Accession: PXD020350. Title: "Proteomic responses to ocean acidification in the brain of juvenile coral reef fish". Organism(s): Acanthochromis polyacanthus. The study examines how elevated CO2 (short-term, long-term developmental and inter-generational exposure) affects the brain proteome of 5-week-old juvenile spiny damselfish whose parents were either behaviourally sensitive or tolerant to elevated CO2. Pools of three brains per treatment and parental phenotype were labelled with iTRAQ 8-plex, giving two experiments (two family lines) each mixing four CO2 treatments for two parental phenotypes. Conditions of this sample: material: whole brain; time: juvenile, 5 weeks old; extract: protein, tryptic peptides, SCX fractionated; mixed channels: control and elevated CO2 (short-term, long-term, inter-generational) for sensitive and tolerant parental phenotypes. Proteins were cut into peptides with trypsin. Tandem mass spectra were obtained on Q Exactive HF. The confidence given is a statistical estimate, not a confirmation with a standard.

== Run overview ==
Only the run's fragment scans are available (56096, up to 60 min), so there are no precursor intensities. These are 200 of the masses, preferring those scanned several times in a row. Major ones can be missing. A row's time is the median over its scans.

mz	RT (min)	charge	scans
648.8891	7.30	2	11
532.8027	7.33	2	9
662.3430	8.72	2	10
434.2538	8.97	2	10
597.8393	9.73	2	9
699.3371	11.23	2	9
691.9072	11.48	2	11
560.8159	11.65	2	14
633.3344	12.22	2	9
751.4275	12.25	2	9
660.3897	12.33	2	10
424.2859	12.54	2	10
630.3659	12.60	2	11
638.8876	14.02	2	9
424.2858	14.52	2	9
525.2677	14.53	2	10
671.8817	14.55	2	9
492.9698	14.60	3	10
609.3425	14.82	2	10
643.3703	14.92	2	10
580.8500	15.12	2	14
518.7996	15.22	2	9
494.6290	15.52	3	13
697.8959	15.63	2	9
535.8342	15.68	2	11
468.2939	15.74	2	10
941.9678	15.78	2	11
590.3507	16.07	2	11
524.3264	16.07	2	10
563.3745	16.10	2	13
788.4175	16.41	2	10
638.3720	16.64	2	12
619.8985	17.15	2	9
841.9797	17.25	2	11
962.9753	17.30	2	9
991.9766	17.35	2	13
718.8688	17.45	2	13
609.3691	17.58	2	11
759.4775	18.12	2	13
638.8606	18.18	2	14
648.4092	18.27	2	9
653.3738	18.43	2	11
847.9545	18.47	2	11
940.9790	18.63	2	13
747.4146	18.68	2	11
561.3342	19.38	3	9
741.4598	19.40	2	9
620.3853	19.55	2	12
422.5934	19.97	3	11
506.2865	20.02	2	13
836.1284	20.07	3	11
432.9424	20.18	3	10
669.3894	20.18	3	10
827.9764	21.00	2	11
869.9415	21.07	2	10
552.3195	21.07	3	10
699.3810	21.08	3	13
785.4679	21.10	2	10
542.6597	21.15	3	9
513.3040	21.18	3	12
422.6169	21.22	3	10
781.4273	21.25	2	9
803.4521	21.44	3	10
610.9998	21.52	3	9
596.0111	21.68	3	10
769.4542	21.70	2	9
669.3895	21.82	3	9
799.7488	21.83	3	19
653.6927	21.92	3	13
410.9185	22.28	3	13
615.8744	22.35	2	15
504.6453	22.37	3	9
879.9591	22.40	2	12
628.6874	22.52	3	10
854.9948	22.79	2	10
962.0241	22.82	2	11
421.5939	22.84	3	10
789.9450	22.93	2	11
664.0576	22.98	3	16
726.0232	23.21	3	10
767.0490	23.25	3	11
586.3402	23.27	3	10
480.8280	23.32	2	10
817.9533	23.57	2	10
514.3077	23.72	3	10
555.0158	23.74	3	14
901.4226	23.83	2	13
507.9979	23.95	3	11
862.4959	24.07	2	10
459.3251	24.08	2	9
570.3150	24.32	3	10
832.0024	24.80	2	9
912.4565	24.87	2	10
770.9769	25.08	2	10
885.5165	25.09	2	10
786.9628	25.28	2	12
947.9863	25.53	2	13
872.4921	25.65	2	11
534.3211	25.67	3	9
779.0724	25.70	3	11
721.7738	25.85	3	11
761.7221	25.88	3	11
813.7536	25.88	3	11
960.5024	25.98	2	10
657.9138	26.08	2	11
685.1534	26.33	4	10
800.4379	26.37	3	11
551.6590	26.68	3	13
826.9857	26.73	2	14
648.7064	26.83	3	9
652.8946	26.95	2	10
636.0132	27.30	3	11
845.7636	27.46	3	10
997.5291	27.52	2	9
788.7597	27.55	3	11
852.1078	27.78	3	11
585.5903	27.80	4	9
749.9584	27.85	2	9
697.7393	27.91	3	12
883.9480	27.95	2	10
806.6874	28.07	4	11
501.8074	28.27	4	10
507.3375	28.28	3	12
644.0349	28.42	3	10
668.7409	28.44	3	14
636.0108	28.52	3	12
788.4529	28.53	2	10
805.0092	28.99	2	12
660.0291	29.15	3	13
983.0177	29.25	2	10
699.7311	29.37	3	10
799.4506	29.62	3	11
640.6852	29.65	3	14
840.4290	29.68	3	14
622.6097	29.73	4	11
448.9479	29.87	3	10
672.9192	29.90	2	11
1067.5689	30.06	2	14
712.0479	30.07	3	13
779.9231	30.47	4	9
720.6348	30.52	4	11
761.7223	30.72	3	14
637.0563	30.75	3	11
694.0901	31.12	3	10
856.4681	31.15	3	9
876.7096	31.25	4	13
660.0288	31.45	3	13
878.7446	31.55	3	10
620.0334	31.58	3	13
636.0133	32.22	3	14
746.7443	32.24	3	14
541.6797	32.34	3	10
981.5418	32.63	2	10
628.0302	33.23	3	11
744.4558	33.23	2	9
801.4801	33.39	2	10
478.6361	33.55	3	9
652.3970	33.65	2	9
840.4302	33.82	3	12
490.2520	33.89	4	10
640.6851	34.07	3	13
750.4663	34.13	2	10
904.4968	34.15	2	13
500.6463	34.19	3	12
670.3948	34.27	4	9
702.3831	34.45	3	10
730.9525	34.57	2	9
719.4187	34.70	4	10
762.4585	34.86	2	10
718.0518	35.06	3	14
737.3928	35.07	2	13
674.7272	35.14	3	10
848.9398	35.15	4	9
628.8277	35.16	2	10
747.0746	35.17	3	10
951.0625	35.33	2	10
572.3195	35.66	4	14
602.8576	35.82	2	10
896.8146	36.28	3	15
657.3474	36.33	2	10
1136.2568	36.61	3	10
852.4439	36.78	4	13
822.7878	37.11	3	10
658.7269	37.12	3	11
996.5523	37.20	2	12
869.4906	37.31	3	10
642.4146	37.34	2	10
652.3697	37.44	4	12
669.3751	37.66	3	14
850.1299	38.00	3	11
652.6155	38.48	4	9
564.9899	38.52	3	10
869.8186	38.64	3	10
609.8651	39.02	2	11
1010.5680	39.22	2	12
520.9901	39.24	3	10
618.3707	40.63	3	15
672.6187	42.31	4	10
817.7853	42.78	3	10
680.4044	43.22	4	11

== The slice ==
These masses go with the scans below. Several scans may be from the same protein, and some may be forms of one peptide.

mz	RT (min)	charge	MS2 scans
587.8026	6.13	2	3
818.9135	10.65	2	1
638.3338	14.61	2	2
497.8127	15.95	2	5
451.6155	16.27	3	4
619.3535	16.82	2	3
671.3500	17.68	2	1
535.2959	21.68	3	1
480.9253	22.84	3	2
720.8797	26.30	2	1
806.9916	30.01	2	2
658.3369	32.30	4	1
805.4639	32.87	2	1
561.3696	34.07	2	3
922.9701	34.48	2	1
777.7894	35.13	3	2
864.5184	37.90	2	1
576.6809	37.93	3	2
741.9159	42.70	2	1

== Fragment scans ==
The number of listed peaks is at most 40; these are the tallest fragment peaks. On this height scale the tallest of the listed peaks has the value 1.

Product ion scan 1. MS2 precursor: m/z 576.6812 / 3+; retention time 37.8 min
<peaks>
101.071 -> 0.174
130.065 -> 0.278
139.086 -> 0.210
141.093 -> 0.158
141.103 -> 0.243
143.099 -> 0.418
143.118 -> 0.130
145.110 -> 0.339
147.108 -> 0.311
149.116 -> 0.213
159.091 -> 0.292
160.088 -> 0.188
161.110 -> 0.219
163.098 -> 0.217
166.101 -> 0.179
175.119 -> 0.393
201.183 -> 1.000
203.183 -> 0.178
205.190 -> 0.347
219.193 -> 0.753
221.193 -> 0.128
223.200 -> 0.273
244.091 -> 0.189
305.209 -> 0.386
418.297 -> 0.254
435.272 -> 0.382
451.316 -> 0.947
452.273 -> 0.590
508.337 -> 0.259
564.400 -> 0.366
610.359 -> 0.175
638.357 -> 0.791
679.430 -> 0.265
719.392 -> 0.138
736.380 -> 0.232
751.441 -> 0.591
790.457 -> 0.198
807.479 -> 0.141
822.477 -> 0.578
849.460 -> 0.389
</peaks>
Best match: [iTRAQ8plex]-FWLAVQDLK[iTRAQ8plex] - 0.99
Labelled peaks:
101.071 → imm Q
159.091 → imm W
305.209 → whole tag
451.316 → y1
564.400 → y2
610.359 → a2
638.357 → b2
679.430 → y3
751.441 → b3
790.457 → y4-NH3
807.479 → y4
822.477 → b4

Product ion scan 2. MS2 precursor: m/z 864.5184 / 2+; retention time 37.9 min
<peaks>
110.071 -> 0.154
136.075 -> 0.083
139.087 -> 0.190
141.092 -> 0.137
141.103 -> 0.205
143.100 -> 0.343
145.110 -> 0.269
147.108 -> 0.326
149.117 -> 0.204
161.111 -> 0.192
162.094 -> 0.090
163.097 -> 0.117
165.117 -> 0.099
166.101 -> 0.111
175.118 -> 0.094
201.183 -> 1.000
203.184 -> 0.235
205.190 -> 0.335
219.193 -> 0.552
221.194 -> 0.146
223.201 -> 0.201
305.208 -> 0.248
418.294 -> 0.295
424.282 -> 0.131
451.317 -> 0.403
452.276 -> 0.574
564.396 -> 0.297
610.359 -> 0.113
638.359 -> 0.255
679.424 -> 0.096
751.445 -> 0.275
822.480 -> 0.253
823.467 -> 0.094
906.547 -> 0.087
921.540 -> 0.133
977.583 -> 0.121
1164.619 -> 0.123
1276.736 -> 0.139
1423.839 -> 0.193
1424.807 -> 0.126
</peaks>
The same neutral mass as scan 1, at another charge and at about the same time. Shared peaks include that scan's b2, b3, b4, y1, y2 and y3.
Best match: [iTRAQ8plex]-FWLAVQDLK[iTRAQ8plex] - 0.99
Labelled peaks:
305.208 → whole tag
424.282 → a1
451.317 → y1
452.276 → b1
564.396 → y2
610.359 → a2
638.359 → b2
679.424 → y3
751.445 → b3
822.480 → b4
906.547 → y5
921.540 → b5
977.583 → y6
1164.619 → b7
1276.736 → y8

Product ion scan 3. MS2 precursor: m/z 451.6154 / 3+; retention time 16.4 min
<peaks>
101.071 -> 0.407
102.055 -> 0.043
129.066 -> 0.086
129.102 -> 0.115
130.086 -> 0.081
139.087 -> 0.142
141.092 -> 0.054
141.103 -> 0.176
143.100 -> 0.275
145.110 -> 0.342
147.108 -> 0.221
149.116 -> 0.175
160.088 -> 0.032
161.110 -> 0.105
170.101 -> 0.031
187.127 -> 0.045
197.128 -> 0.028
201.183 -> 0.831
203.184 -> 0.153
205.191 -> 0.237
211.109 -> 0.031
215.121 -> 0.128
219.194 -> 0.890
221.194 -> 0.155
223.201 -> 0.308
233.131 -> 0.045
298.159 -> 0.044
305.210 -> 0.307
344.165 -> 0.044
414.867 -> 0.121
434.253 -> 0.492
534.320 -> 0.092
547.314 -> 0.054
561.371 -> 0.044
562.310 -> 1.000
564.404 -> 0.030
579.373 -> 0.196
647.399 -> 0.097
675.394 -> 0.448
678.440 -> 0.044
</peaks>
Best match: no reliable match

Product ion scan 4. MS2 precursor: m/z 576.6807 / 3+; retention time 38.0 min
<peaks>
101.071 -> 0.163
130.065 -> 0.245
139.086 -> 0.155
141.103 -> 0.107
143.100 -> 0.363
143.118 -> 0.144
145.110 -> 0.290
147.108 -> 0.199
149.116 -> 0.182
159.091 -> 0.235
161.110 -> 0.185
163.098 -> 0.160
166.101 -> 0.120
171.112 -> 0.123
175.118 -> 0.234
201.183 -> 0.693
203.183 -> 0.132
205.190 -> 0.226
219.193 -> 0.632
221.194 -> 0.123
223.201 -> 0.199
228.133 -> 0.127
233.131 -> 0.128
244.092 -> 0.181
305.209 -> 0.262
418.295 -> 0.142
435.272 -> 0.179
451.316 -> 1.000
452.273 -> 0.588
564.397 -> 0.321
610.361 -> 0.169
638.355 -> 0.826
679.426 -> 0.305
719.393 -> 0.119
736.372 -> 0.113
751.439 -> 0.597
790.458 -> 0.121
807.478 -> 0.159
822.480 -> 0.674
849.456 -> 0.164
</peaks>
Same precursor as scan 1 and at about the same time. Shared peaks include scan 1's b2, b3, b4, y1, y2, y3 and y4.
Best match: [iTRAQ8plex]-FWLAVQDLK[iTRAQ8plex] - 0.99
Labelled peaks:
101.071 → imm Q
143.118 → int AV-CO
159.091 → imm W
171.112 → int AV
228.133 → int VQ
244.092 → int QD
305.209 → whole tag
451.316 → y1
452.273 → b1
564.397 → y2
610.361 → a2
638.355 → b2
679.426 → y3
751.439 → b3
790.458 → y4-NH3
807.478 → y4
822.480 → b4

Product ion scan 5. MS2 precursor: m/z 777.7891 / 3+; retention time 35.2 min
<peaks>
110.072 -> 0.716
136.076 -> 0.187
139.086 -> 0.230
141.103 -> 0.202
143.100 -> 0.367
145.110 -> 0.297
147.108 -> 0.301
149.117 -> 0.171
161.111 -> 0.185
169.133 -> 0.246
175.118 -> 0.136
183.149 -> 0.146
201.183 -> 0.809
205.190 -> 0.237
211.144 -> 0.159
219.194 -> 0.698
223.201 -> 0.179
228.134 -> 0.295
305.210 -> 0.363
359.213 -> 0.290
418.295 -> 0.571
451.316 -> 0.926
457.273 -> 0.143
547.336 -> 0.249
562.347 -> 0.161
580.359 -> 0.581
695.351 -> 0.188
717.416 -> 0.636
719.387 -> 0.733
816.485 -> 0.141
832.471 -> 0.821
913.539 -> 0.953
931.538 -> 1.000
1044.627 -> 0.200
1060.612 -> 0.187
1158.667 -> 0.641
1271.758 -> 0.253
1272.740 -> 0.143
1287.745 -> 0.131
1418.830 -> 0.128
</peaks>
Best match: [iTRAQ8plex]-IEGDLVLGGLFPVHEK[iTRAQ8plex] - 0.99
Labelled peaks:
110.072 → imm H
228.134 → int LGG
305.210 → whole tag
359.213 → y3²⁺
418.295 → b1
451.316 → y1
457.273 → y5²⁺
547.336 → b2
562.347 → y2-H2O
580.359 → y2
717.416 → y3
719.387 → b4
816.485 → y4
832.471 → b5
913.539 → y5
931.538 → b6
1044.627 → b7
1060.612 → y6
1158.667 → b9
1271.758 → b10
1287.745 → y9
1418.830 → b11

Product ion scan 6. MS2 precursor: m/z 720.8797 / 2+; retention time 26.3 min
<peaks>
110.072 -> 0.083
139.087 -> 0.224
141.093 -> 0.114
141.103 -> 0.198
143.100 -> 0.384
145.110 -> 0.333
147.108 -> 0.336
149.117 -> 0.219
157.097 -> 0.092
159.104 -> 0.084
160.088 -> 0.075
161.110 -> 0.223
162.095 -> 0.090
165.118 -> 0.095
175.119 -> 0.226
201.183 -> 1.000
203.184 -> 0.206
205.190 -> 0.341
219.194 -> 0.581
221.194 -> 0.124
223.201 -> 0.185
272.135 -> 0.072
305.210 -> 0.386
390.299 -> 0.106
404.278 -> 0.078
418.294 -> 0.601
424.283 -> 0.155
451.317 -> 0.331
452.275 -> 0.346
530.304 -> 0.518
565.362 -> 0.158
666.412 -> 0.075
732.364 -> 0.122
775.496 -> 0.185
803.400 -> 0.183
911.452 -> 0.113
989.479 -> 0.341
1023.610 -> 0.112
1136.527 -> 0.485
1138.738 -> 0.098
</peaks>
Best match: [iTRAQ8plex]-FWASDLQNR - 0.99
Labelled peaks:
175.119 → y1
272.135 → y2-NH3
305.210 → whole tag
424.283 → a1
530.304 → y4
732.364 → y6
803.400 → y7
911.452 → b5
989.479 → y8

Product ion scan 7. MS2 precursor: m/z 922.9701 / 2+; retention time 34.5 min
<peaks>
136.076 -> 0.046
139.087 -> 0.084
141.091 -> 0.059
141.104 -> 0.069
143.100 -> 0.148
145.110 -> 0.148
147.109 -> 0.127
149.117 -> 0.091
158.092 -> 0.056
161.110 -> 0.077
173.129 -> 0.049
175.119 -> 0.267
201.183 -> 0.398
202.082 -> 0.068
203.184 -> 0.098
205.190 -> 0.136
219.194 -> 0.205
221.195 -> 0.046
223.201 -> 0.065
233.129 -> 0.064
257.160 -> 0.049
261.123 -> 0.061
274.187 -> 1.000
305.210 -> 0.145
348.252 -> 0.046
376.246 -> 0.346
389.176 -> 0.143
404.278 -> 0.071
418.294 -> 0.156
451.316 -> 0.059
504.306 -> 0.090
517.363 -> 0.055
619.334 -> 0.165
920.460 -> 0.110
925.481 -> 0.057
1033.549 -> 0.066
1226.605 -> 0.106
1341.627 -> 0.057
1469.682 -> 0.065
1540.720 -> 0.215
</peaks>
Best match: [iTRAQ8plex]-AQDTAELFFEDVR - 0.99
Labelled peaks:
158.092 → y1-NH3
175.119 → y1
257.160 → y2-NH3
274.187 → y2
305.210 → whole tag
348.252 → a1
376.246 → b1
504.306 → b2
619.334 → b3
920.460 → b6
925.481 → y7
1033.549 → b7
1226.605 → y10
1341.627 → y11
1469.682 → y12

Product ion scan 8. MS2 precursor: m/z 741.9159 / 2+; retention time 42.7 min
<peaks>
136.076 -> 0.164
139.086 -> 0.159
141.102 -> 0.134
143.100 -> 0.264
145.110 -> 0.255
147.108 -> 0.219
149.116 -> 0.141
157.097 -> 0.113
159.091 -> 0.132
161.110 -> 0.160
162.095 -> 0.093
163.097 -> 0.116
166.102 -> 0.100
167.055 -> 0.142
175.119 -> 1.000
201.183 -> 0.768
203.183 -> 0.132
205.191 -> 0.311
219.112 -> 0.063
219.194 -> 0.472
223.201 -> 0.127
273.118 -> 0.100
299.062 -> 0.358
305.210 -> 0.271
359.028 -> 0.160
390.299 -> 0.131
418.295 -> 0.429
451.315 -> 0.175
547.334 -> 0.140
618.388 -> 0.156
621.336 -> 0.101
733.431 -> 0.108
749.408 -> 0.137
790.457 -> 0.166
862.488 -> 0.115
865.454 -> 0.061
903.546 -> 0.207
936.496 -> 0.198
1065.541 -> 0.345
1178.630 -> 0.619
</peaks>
Best match: [iTRAQ8plex]-LEAMLFAIDR - 0.95
Labelled peaks:
175.119 → y1
273.118 → y2-NH3
305.210 → whole tag
390.299 → a1
418.295 → b1
547.334 → b2
618.388 → b3
621.336 → y5
749.408 → b4
862.488 → b5
865.454 → y7
936.496 → y8
1065.541 → y9

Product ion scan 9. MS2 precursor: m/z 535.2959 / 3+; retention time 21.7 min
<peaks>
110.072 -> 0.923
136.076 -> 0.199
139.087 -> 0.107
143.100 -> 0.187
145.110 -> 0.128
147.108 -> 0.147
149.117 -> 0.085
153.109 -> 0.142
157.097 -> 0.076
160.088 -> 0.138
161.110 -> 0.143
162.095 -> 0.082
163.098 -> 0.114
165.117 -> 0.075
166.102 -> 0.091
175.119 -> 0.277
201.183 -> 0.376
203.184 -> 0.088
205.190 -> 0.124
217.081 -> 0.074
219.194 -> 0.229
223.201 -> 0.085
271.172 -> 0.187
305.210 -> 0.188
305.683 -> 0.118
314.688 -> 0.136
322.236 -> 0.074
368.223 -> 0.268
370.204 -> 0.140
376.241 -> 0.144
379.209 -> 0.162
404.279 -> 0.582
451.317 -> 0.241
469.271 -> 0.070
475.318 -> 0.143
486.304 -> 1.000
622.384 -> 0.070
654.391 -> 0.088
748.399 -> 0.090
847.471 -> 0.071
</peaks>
Best match: [iTRAQ8plex]-VHSEVFDPLTR - 0.99
Labelled peaks:
110.072 → imm H
175.119 → y1
217.081 → int SE
271.172 → b2²⁺
305.210 → whole tag
305.683 → b3-H2O²⁺
314.688 → b3²⁺
370.204 → b4-H2O²⁺
379.209 → b4²⁺
404.279 → b1
469.271 → y4-NH3
486.304 → y4
748.399 → y6
847.471 → y7

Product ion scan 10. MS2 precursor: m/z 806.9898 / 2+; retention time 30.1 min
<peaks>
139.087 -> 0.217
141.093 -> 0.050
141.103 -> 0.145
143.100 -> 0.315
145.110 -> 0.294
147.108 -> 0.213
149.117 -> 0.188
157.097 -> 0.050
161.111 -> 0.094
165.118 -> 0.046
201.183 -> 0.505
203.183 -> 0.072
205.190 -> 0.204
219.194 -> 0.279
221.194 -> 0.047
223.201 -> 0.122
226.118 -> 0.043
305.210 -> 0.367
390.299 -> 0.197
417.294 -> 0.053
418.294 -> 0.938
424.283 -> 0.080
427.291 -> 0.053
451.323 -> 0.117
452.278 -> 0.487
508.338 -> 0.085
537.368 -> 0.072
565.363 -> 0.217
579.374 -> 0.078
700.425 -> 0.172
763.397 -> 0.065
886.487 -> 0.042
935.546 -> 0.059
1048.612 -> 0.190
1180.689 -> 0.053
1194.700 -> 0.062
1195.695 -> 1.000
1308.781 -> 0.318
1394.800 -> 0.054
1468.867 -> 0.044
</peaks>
Best match: [iTRAQ8plex]-FIPQMIAGK[iTRAQ8plex] - 0.80
Labelled peaks:
305.210 → whole tag
424.283 → a1
452.278 → b1
508.338 → y2
537.368 → a2
565.363 → b2
579.374 → y3
1048.612 → y7

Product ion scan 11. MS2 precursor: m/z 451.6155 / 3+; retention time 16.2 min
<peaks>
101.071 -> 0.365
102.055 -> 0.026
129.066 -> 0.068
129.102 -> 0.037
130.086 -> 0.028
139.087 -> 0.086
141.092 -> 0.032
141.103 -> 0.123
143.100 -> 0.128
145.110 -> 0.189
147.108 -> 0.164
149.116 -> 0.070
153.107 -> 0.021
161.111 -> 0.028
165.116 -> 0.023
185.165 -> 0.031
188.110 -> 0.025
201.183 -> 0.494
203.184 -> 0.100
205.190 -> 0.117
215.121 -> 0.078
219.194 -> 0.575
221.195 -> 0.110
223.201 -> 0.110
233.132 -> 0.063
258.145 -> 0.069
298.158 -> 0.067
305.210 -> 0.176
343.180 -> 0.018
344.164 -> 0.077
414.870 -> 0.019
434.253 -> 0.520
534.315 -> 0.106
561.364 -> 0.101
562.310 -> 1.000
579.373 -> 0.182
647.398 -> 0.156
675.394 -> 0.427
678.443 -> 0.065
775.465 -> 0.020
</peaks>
Best match: none found

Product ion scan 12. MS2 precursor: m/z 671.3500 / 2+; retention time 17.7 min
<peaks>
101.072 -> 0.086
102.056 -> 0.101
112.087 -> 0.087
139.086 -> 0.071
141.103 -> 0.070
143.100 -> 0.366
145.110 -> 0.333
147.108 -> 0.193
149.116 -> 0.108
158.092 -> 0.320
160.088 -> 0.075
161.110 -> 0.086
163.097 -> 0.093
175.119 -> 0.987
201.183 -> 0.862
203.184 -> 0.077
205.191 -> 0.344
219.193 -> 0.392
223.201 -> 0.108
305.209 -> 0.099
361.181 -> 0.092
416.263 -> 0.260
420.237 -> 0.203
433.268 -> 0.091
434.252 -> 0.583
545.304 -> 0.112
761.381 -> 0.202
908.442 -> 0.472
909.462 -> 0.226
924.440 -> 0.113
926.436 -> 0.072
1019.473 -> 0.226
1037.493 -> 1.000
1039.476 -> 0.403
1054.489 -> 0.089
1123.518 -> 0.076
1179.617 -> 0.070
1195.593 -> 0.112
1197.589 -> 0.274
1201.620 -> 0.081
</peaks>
Best match: [iTRAQ8plex]-EFSEEQLR - 0.99
Labelled peaks:
101.072 → imm Q
102.056 → imm E
112.087 → imm R-NH3
158.092 → y1-NH3
175.119 → y1
305.209 → whole tag
416.263 → y3
434.252 → b1
545.304 → y4
761.381 → y6
908.442 → y7
926.436 → b5
1037.493 → b6-NH3
1054.489 → b6

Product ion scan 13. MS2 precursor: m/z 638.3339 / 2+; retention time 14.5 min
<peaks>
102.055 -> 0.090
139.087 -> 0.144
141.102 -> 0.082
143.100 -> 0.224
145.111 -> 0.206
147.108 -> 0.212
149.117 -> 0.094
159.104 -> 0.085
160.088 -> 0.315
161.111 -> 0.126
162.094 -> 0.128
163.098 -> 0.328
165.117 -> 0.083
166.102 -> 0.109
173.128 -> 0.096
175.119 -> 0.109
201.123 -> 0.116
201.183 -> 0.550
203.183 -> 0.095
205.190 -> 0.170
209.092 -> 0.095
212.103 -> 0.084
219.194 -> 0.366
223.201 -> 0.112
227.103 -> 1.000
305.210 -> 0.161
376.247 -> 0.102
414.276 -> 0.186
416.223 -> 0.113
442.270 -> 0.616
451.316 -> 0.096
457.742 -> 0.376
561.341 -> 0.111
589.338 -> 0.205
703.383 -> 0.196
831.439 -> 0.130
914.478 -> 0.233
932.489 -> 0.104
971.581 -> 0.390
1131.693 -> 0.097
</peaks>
Best match: [iTRAQ8plex]-HFNQTVEP - 0.99
Labelled peaks:
102.055 → imm E
173.128 → int TV-CO
201.123 → int TV
227.103 → y2-H2O
305.210 → whole tag
414.276 → a1
416.223 → b4²⁺
442.270 → b1
457.742 → b5-H2O²⁺
561.341 → a2
589.338 → b2
703.383 → b3
831.439 → b4
914.478 → b5-H2O
932.489 → b5

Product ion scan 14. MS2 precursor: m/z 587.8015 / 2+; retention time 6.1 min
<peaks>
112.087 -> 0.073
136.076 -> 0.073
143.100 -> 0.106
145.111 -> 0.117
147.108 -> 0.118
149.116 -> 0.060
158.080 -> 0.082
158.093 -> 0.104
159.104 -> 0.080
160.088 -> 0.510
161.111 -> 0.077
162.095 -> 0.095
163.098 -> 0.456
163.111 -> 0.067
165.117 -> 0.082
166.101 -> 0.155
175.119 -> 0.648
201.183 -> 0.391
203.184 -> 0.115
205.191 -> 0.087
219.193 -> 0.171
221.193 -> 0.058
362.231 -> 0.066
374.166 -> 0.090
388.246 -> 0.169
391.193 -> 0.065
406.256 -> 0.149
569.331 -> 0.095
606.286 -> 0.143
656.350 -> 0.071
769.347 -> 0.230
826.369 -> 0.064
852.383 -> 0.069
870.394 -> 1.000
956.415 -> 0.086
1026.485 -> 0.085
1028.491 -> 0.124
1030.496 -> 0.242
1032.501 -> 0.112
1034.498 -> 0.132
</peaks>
Best match: [iTRAQ8plex]-TYSQSER - 0.99
Labelled peaks:
112.087 → imm R-NH3
136.076 → imm Y
158.093 → y1-NH3
175.119 → y1
374.166 → y3-NH3
391.193 → y3
406.256 → b1
569.331 → b2
606.286 → y5
656.350 → b3
769.347 → y6

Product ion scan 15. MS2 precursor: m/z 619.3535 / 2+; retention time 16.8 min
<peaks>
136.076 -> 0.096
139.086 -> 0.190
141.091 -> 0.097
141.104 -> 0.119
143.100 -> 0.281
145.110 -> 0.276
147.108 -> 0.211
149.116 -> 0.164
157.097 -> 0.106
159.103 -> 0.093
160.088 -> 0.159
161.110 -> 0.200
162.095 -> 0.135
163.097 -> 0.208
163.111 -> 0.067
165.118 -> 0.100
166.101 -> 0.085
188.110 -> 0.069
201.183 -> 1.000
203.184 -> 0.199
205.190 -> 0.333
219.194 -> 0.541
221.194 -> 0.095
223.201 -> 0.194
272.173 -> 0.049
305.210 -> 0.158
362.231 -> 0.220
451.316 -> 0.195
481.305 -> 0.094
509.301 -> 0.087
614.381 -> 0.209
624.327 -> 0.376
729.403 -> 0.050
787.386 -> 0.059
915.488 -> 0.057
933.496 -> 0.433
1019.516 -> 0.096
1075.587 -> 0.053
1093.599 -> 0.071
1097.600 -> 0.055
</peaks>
Best match: none found

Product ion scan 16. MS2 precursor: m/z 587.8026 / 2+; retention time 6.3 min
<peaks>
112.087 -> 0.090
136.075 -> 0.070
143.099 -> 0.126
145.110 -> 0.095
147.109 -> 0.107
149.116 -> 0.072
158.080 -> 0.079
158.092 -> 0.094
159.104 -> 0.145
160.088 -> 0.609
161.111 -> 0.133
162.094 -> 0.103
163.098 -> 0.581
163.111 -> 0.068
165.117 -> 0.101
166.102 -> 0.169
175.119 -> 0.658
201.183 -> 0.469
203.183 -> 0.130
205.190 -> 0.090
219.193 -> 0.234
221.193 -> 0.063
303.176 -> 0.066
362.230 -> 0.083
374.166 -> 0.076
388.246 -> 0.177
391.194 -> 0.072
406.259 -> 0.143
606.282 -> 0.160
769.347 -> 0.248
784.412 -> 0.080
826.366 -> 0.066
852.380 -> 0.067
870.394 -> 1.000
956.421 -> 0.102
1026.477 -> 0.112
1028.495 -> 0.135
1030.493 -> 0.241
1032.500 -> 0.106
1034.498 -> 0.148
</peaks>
The same precursor as scan 14 and at about the same time. The peaks in common include scan 14's b1, y1, y3, y5 and y6.
Best match: [iTRAQ8plex]-TYSQSER - 0.99
Labelled peaks:
112.087 → imm R-NH3
136.075 → imm Y
158.092 → y1-NH3
175.119 → y1
374.166 → y3-NH3
391.194 → y3
406.259 → b1
606.282 → y5
769.347 → y6
784.412 → b4

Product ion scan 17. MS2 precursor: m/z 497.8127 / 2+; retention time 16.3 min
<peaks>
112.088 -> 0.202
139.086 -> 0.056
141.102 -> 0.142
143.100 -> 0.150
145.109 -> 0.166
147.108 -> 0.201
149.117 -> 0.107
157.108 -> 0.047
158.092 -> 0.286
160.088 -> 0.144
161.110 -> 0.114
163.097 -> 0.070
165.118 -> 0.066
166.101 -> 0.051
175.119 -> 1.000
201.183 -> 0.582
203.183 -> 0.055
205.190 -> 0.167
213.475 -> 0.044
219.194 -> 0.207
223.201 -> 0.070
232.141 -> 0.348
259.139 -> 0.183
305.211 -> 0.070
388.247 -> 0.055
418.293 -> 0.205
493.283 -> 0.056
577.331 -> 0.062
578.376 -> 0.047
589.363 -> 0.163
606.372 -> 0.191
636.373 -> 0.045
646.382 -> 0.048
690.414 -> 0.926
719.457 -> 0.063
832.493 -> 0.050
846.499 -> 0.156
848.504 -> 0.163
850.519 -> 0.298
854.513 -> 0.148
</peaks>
Best match: no peptide assigned

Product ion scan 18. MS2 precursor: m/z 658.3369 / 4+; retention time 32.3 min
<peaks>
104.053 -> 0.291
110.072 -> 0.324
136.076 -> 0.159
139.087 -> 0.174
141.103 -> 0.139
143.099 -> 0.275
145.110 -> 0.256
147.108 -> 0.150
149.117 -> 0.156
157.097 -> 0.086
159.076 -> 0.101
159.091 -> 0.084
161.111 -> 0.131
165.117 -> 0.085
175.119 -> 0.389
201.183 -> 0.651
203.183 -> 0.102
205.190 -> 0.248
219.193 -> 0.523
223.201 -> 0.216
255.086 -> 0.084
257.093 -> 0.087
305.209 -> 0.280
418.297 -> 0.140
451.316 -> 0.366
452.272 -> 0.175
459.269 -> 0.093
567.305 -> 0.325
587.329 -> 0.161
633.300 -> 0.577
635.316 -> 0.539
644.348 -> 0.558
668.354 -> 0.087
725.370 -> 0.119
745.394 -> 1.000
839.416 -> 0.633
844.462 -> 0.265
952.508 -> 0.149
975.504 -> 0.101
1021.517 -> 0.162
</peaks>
Best match: unknown

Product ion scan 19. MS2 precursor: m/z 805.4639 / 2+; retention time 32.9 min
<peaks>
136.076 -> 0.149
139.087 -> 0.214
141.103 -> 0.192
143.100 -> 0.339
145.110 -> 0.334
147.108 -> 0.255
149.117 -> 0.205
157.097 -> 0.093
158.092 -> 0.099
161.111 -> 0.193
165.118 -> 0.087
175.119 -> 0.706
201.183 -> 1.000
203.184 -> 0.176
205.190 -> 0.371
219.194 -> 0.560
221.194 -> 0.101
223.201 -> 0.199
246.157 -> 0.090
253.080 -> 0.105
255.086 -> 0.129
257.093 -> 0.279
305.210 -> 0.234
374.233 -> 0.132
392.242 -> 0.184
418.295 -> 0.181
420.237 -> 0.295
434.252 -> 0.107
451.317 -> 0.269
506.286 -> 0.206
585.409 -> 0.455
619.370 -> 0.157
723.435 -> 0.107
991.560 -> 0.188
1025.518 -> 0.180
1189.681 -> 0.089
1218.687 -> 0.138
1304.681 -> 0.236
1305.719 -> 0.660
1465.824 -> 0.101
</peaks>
Best match: [iTRAQ8plex]-SNIYQDLLLAR - 0.99
Labelled peaks:
136.076 → imm Y
158.092 → y1-NH3
175.119 → y1
246.157 → y2
305.210 → whole tag
392.242 → b1
506.286 → b2
585.409 → y5
619.370 → b3
991.560 → y8
1025.518 → b6
1218.687 → y10

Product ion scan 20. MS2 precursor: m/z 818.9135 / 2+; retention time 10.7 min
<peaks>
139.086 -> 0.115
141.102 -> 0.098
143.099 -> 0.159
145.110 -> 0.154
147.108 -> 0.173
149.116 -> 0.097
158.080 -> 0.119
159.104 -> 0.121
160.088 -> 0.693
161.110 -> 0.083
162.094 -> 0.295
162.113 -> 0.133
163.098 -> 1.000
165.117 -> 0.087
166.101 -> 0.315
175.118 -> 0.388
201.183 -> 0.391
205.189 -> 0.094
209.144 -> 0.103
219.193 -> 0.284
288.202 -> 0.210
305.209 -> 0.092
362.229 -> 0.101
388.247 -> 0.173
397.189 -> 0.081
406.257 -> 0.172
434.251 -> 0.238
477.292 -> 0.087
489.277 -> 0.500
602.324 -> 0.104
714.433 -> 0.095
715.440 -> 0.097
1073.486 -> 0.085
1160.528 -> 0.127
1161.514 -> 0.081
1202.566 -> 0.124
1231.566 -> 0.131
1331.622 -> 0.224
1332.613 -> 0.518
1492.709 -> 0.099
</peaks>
Best match: [iTRAQ8plex]-TASGGPGGGSDGGLSR - 0.90
Labelled peaks:
175.118 → y1
406.257 → b1
477.292 → b2
489.277 → y5
1073.486 → y13
1160.528 → y14
1231.566 → y15

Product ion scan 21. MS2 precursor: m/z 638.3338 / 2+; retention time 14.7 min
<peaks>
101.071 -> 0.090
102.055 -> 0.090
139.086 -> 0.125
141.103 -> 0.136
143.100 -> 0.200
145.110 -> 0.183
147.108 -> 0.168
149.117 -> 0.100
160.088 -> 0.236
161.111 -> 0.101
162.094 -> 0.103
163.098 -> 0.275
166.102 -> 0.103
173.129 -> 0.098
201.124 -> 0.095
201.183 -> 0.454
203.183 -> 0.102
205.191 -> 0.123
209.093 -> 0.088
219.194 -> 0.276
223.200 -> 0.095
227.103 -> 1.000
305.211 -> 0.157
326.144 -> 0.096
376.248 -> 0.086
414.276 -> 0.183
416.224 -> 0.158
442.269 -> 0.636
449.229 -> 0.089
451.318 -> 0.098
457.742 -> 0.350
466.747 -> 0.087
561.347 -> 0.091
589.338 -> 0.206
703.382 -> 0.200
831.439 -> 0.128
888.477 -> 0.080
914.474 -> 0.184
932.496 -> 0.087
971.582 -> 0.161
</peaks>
The same precursor as scan 13 and at about the same time. Shared peaks include that scan's b1, b2, b3, b4 and b4²⁺.
Best match: [iTRAQ8plex]-HFNQTVEP - 0.99
Labelled peaks:
101.071 → imm Q
102.055 → imm E
173.129 → int TV-CO
201.124 → int TV
227.103 → y2-H2O
305.211 → whole tag
414.276 → a1
416.224 → b4²⁺
442.269 → b1
457.742 → b5-H2O²⁺
466.747 → b5²⁺
561.347 → a2
589.338 → b2
703.382 → b3
831.439 → b4
914.474 → b5-H2O

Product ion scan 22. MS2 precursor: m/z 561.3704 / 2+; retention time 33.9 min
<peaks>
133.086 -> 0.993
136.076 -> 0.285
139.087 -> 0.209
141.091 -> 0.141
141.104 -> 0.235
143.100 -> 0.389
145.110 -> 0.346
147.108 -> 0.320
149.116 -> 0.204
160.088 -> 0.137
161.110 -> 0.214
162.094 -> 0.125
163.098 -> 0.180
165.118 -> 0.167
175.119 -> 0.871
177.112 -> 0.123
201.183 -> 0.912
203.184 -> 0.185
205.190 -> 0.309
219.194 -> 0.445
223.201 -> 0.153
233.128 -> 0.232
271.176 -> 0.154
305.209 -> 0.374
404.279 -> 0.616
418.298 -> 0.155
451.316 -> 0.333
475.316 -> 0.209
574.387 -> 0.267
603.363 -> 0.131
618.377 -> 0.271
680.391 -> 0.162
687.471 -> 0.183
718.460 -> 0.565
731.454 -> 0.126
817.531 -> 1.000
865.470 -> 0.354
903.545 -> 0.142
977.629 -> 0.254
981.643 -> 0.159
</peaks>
Best match: [iTRAQ8plex]-VAVLFLR - 0.98
Labelled peaks:
175.119 → y1
271.176 → y2-NH3
404.279 → b1
475.316 → b2
574.387 → b3
687.471 → b4
718.460 → y6

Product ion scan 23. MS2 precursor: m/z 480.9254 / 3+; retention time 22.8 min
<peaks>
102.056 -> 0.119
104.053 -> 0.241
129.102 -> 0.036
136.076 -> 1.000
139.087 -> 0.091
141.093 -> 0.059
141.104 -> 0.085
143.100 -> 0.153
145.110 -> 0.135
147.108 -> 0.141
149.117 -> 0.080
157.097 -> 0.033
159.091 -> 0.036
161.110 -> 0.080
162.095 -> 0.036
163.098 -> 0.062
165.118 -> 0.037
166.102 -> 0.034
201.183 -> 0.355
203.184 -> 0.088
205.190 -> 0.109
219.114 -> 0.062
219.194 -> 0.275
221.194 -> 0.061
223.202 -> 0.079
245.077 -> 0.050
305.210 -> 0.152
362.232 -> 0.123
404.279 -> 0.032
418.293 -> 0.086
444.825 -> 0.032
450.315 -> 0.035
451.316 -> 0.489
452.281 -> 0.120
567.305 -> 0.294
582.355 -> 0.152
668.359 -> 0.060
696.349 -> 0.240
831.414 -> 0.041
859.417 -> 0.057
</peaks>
Best match: none found

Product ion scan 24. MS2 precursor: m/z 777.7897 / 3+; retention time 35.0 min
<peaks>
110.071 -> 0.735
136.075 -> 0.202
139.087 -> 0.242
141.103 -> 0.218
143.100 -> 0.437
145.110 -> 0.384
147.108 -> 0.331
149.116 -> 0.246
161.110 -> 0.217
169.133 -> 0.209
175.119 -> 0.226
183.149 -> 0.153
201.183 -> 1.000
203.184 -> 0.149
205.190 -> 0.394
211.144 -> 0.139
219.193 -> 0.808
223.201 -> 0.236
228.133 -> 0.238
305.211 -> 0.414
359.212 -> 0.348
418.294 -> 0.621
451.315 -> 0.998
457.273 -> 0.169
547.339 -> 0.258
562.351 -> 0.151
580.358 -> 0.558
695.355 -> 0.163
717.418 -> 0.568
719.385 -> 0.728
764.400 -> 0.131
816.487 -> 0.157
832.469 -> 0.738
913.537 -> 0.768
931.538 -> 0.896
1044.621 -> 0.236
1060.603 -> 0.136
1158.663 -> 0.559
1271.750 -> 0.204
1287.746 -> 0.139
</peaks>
The same precursor as scan 5 and at about the same time. Recurring here: that scan's y1, y2, y3, y3²⁺, y4, y5, y5²⁺ and y6.
Best match: [iTRAQ8plex]-IEGDLVLGGLFPVHEK[iTRAQ8plex] - 0.99
Labelled peaks:
110.071 → imm H
228.133 → int LGG
305.211 → whole tag
359.212 → y3²⁺
418.294 → b1
451.315 → y1
457.273 → y5²⁺
547.339 → b2
562.351 → y2-H2O
580.358 → y2
717.418 → y3
719.385 → b4
816.487 → y4
832.469 → b5
913.537 → y5
931.538 → b6
1044.621 → b7
1060.603 → y6
1158.663 → b9
1271.750 → b10

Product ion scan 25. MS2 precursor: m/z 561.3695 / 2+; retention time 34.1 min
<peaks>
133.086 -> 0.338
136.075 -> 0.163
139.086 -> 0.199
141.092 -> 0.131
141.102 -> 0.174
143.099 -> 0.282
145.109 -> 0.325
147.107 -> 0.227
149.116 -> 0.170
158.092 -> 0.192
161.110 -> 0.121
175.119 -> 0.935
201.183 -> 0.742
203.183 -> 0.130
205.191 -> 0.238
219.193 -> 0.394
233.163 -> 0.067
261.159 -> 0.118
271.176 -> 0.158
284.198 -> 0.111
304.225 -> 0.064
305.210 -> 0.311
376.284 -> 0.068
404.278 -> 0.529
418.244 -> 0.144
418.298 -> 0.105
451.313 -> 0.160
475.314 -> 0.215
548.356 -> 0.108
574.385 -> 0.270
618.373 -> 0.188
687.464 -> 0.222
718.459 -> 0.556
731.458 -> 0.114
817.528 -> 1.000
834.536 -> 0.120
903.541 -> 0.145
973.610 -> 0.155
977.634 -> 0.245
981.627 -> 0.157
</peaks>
Same precursor as scan 22 and at about the same time. Recurring here: scan 22's b1, b2, b3, b4, y1 and y6.
Best match: [iTRAQ8plex]-VAVLFLR - 0.99
Labelled peaks:
158.092 → y1-NH3
175.119 → y1
271.176 → y2-NH3
284.198 → int AVL
305.210 → whole tag
376.284 → a1
404.278 → b1
418.244 → y3-NH3
475.314 → b2
548.356 → y4
574.385 → b3
687.464 → b4
718.459 → y6
834.536 → b5

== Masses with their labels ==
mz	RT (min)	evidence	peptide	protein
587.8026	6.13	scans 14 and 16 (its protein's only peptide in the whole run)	[iTRAQ8plex]-TYSQSER	Synaptotagmin III (A0A3Q1GCP9) (rests on one peptide)
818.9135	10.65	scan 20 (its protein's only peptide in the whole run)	[iTRAQ8plex]-TASGGPGGGSDGGLSR	non-specific serine/threonine protein kinase (A0A3Q1EUH7) (rests on one peptide)
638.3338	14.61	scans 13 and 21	[iTRAQ8plex]-HFNQTVEP	Acyl-CoA thioesterase 9, tandem duplicate 2 (A0A3Q1GUN8)
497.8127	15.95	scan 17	unlabelled	-
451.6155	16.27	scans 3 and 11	unlabelled	-
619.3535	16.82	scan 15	unlabelled	-
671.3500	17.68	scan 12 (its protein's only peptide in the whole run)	[iTRAQ8plex]-EFSEEQLR	Transgelin (A0A3Q1GTI4) (rests on one peptide)
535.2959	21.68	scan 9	[iTRAQ8plex]-VHSEVFDPLTR	Acyl-CoA thioesterase 9, tandem duplicate 2 (A0A3Q1GUN8)
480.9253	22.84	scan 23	unlabelled	-
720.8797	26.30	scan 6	[iTRAQ8plex]-FWASDLQNR	Long-chain specific acyl-CoA dehydrogenase, mitochondrial (A0A3Q1EWW0)
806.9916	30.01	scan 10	[iTRAQ8plex]-FIPQMIAGK[iTRAQ8plex] (uncertain)	Long-chain specific acyl-CoA dehydrogenase, mitochondrial (A0A3Q1EWW0), if the peptide is right
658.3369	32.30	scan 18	unlabelled	-
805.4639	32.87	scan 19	[iTRAQ8plex]-SNIYQDLLLAR	Regulator of G protein signaling 6 (A0A3Q1H4Q3)
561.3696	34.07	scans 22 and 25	[iTRAQ8plex]-VAVLFLR	Metabotropic glutamate receptor 3 (A0A3Q1F416)
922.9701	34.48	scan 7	[iTRAQ8plex]-AQDTAELFFEDVR	Long-chain specific acyl-CoA dehydrogenase, mitochondrial (A0A3Q1EWW0)
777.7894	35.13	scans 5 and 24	[iTRAQ8plex]-IEGDLVLGGLFPVHEK[iTRAQ8plex]	Metabotropic glutamate receptor 3 (A0A3Q1F416)
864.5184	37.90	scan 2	[iTRAQ8plex]-FWLAVQDLK[iTRAQ8plex]	Regulator of G protein signaling 6 (A0A3Q1H4Q3)
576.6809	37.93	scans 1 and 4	[iTRAQ8plex]-FWLAVQDLK[iTRAQ8plex]	Regulator of G protein signaling 6 (A0A3Q1H4Q3)
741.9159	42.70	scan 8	[iTRAQ8plex]-LEAMLFAIDR	Metabotropic glutamate receptor 3 (A0A3Q1F416)

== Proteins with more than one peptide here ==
- Scans 1, 2, 4 and 19: 2 peptides of Regulator of G protein signaling 6 (A0A3Q1H4Q3). These scans cover residues 366-374 and 445-455 of its 492 residues.
- Scans 5, 8, 22, 24 and 25: 3 peptides of Metabotropic glutamate receptor 3 (A0A3Q1F416). These scans cover residues 31-46, 65-74 and 267-273 of its 920 residues.
- Scans 6 and 7: 2 peptides of Long-chain specific acyl-CoA dehydrogenase, mitochondrial (A0A3Q1EWW0). These scans cover residues 267-279 and 382-390 of its 442 residues. Scan 10 may belong here too.
- Scans 9, 13 and 21: 2 peptides of Acyl-CoA thioesterase 9, tandem duplicate 2 (A0A3Q1GUN8). These scans cover residues 100-110 and 148-155 of its 155 residues.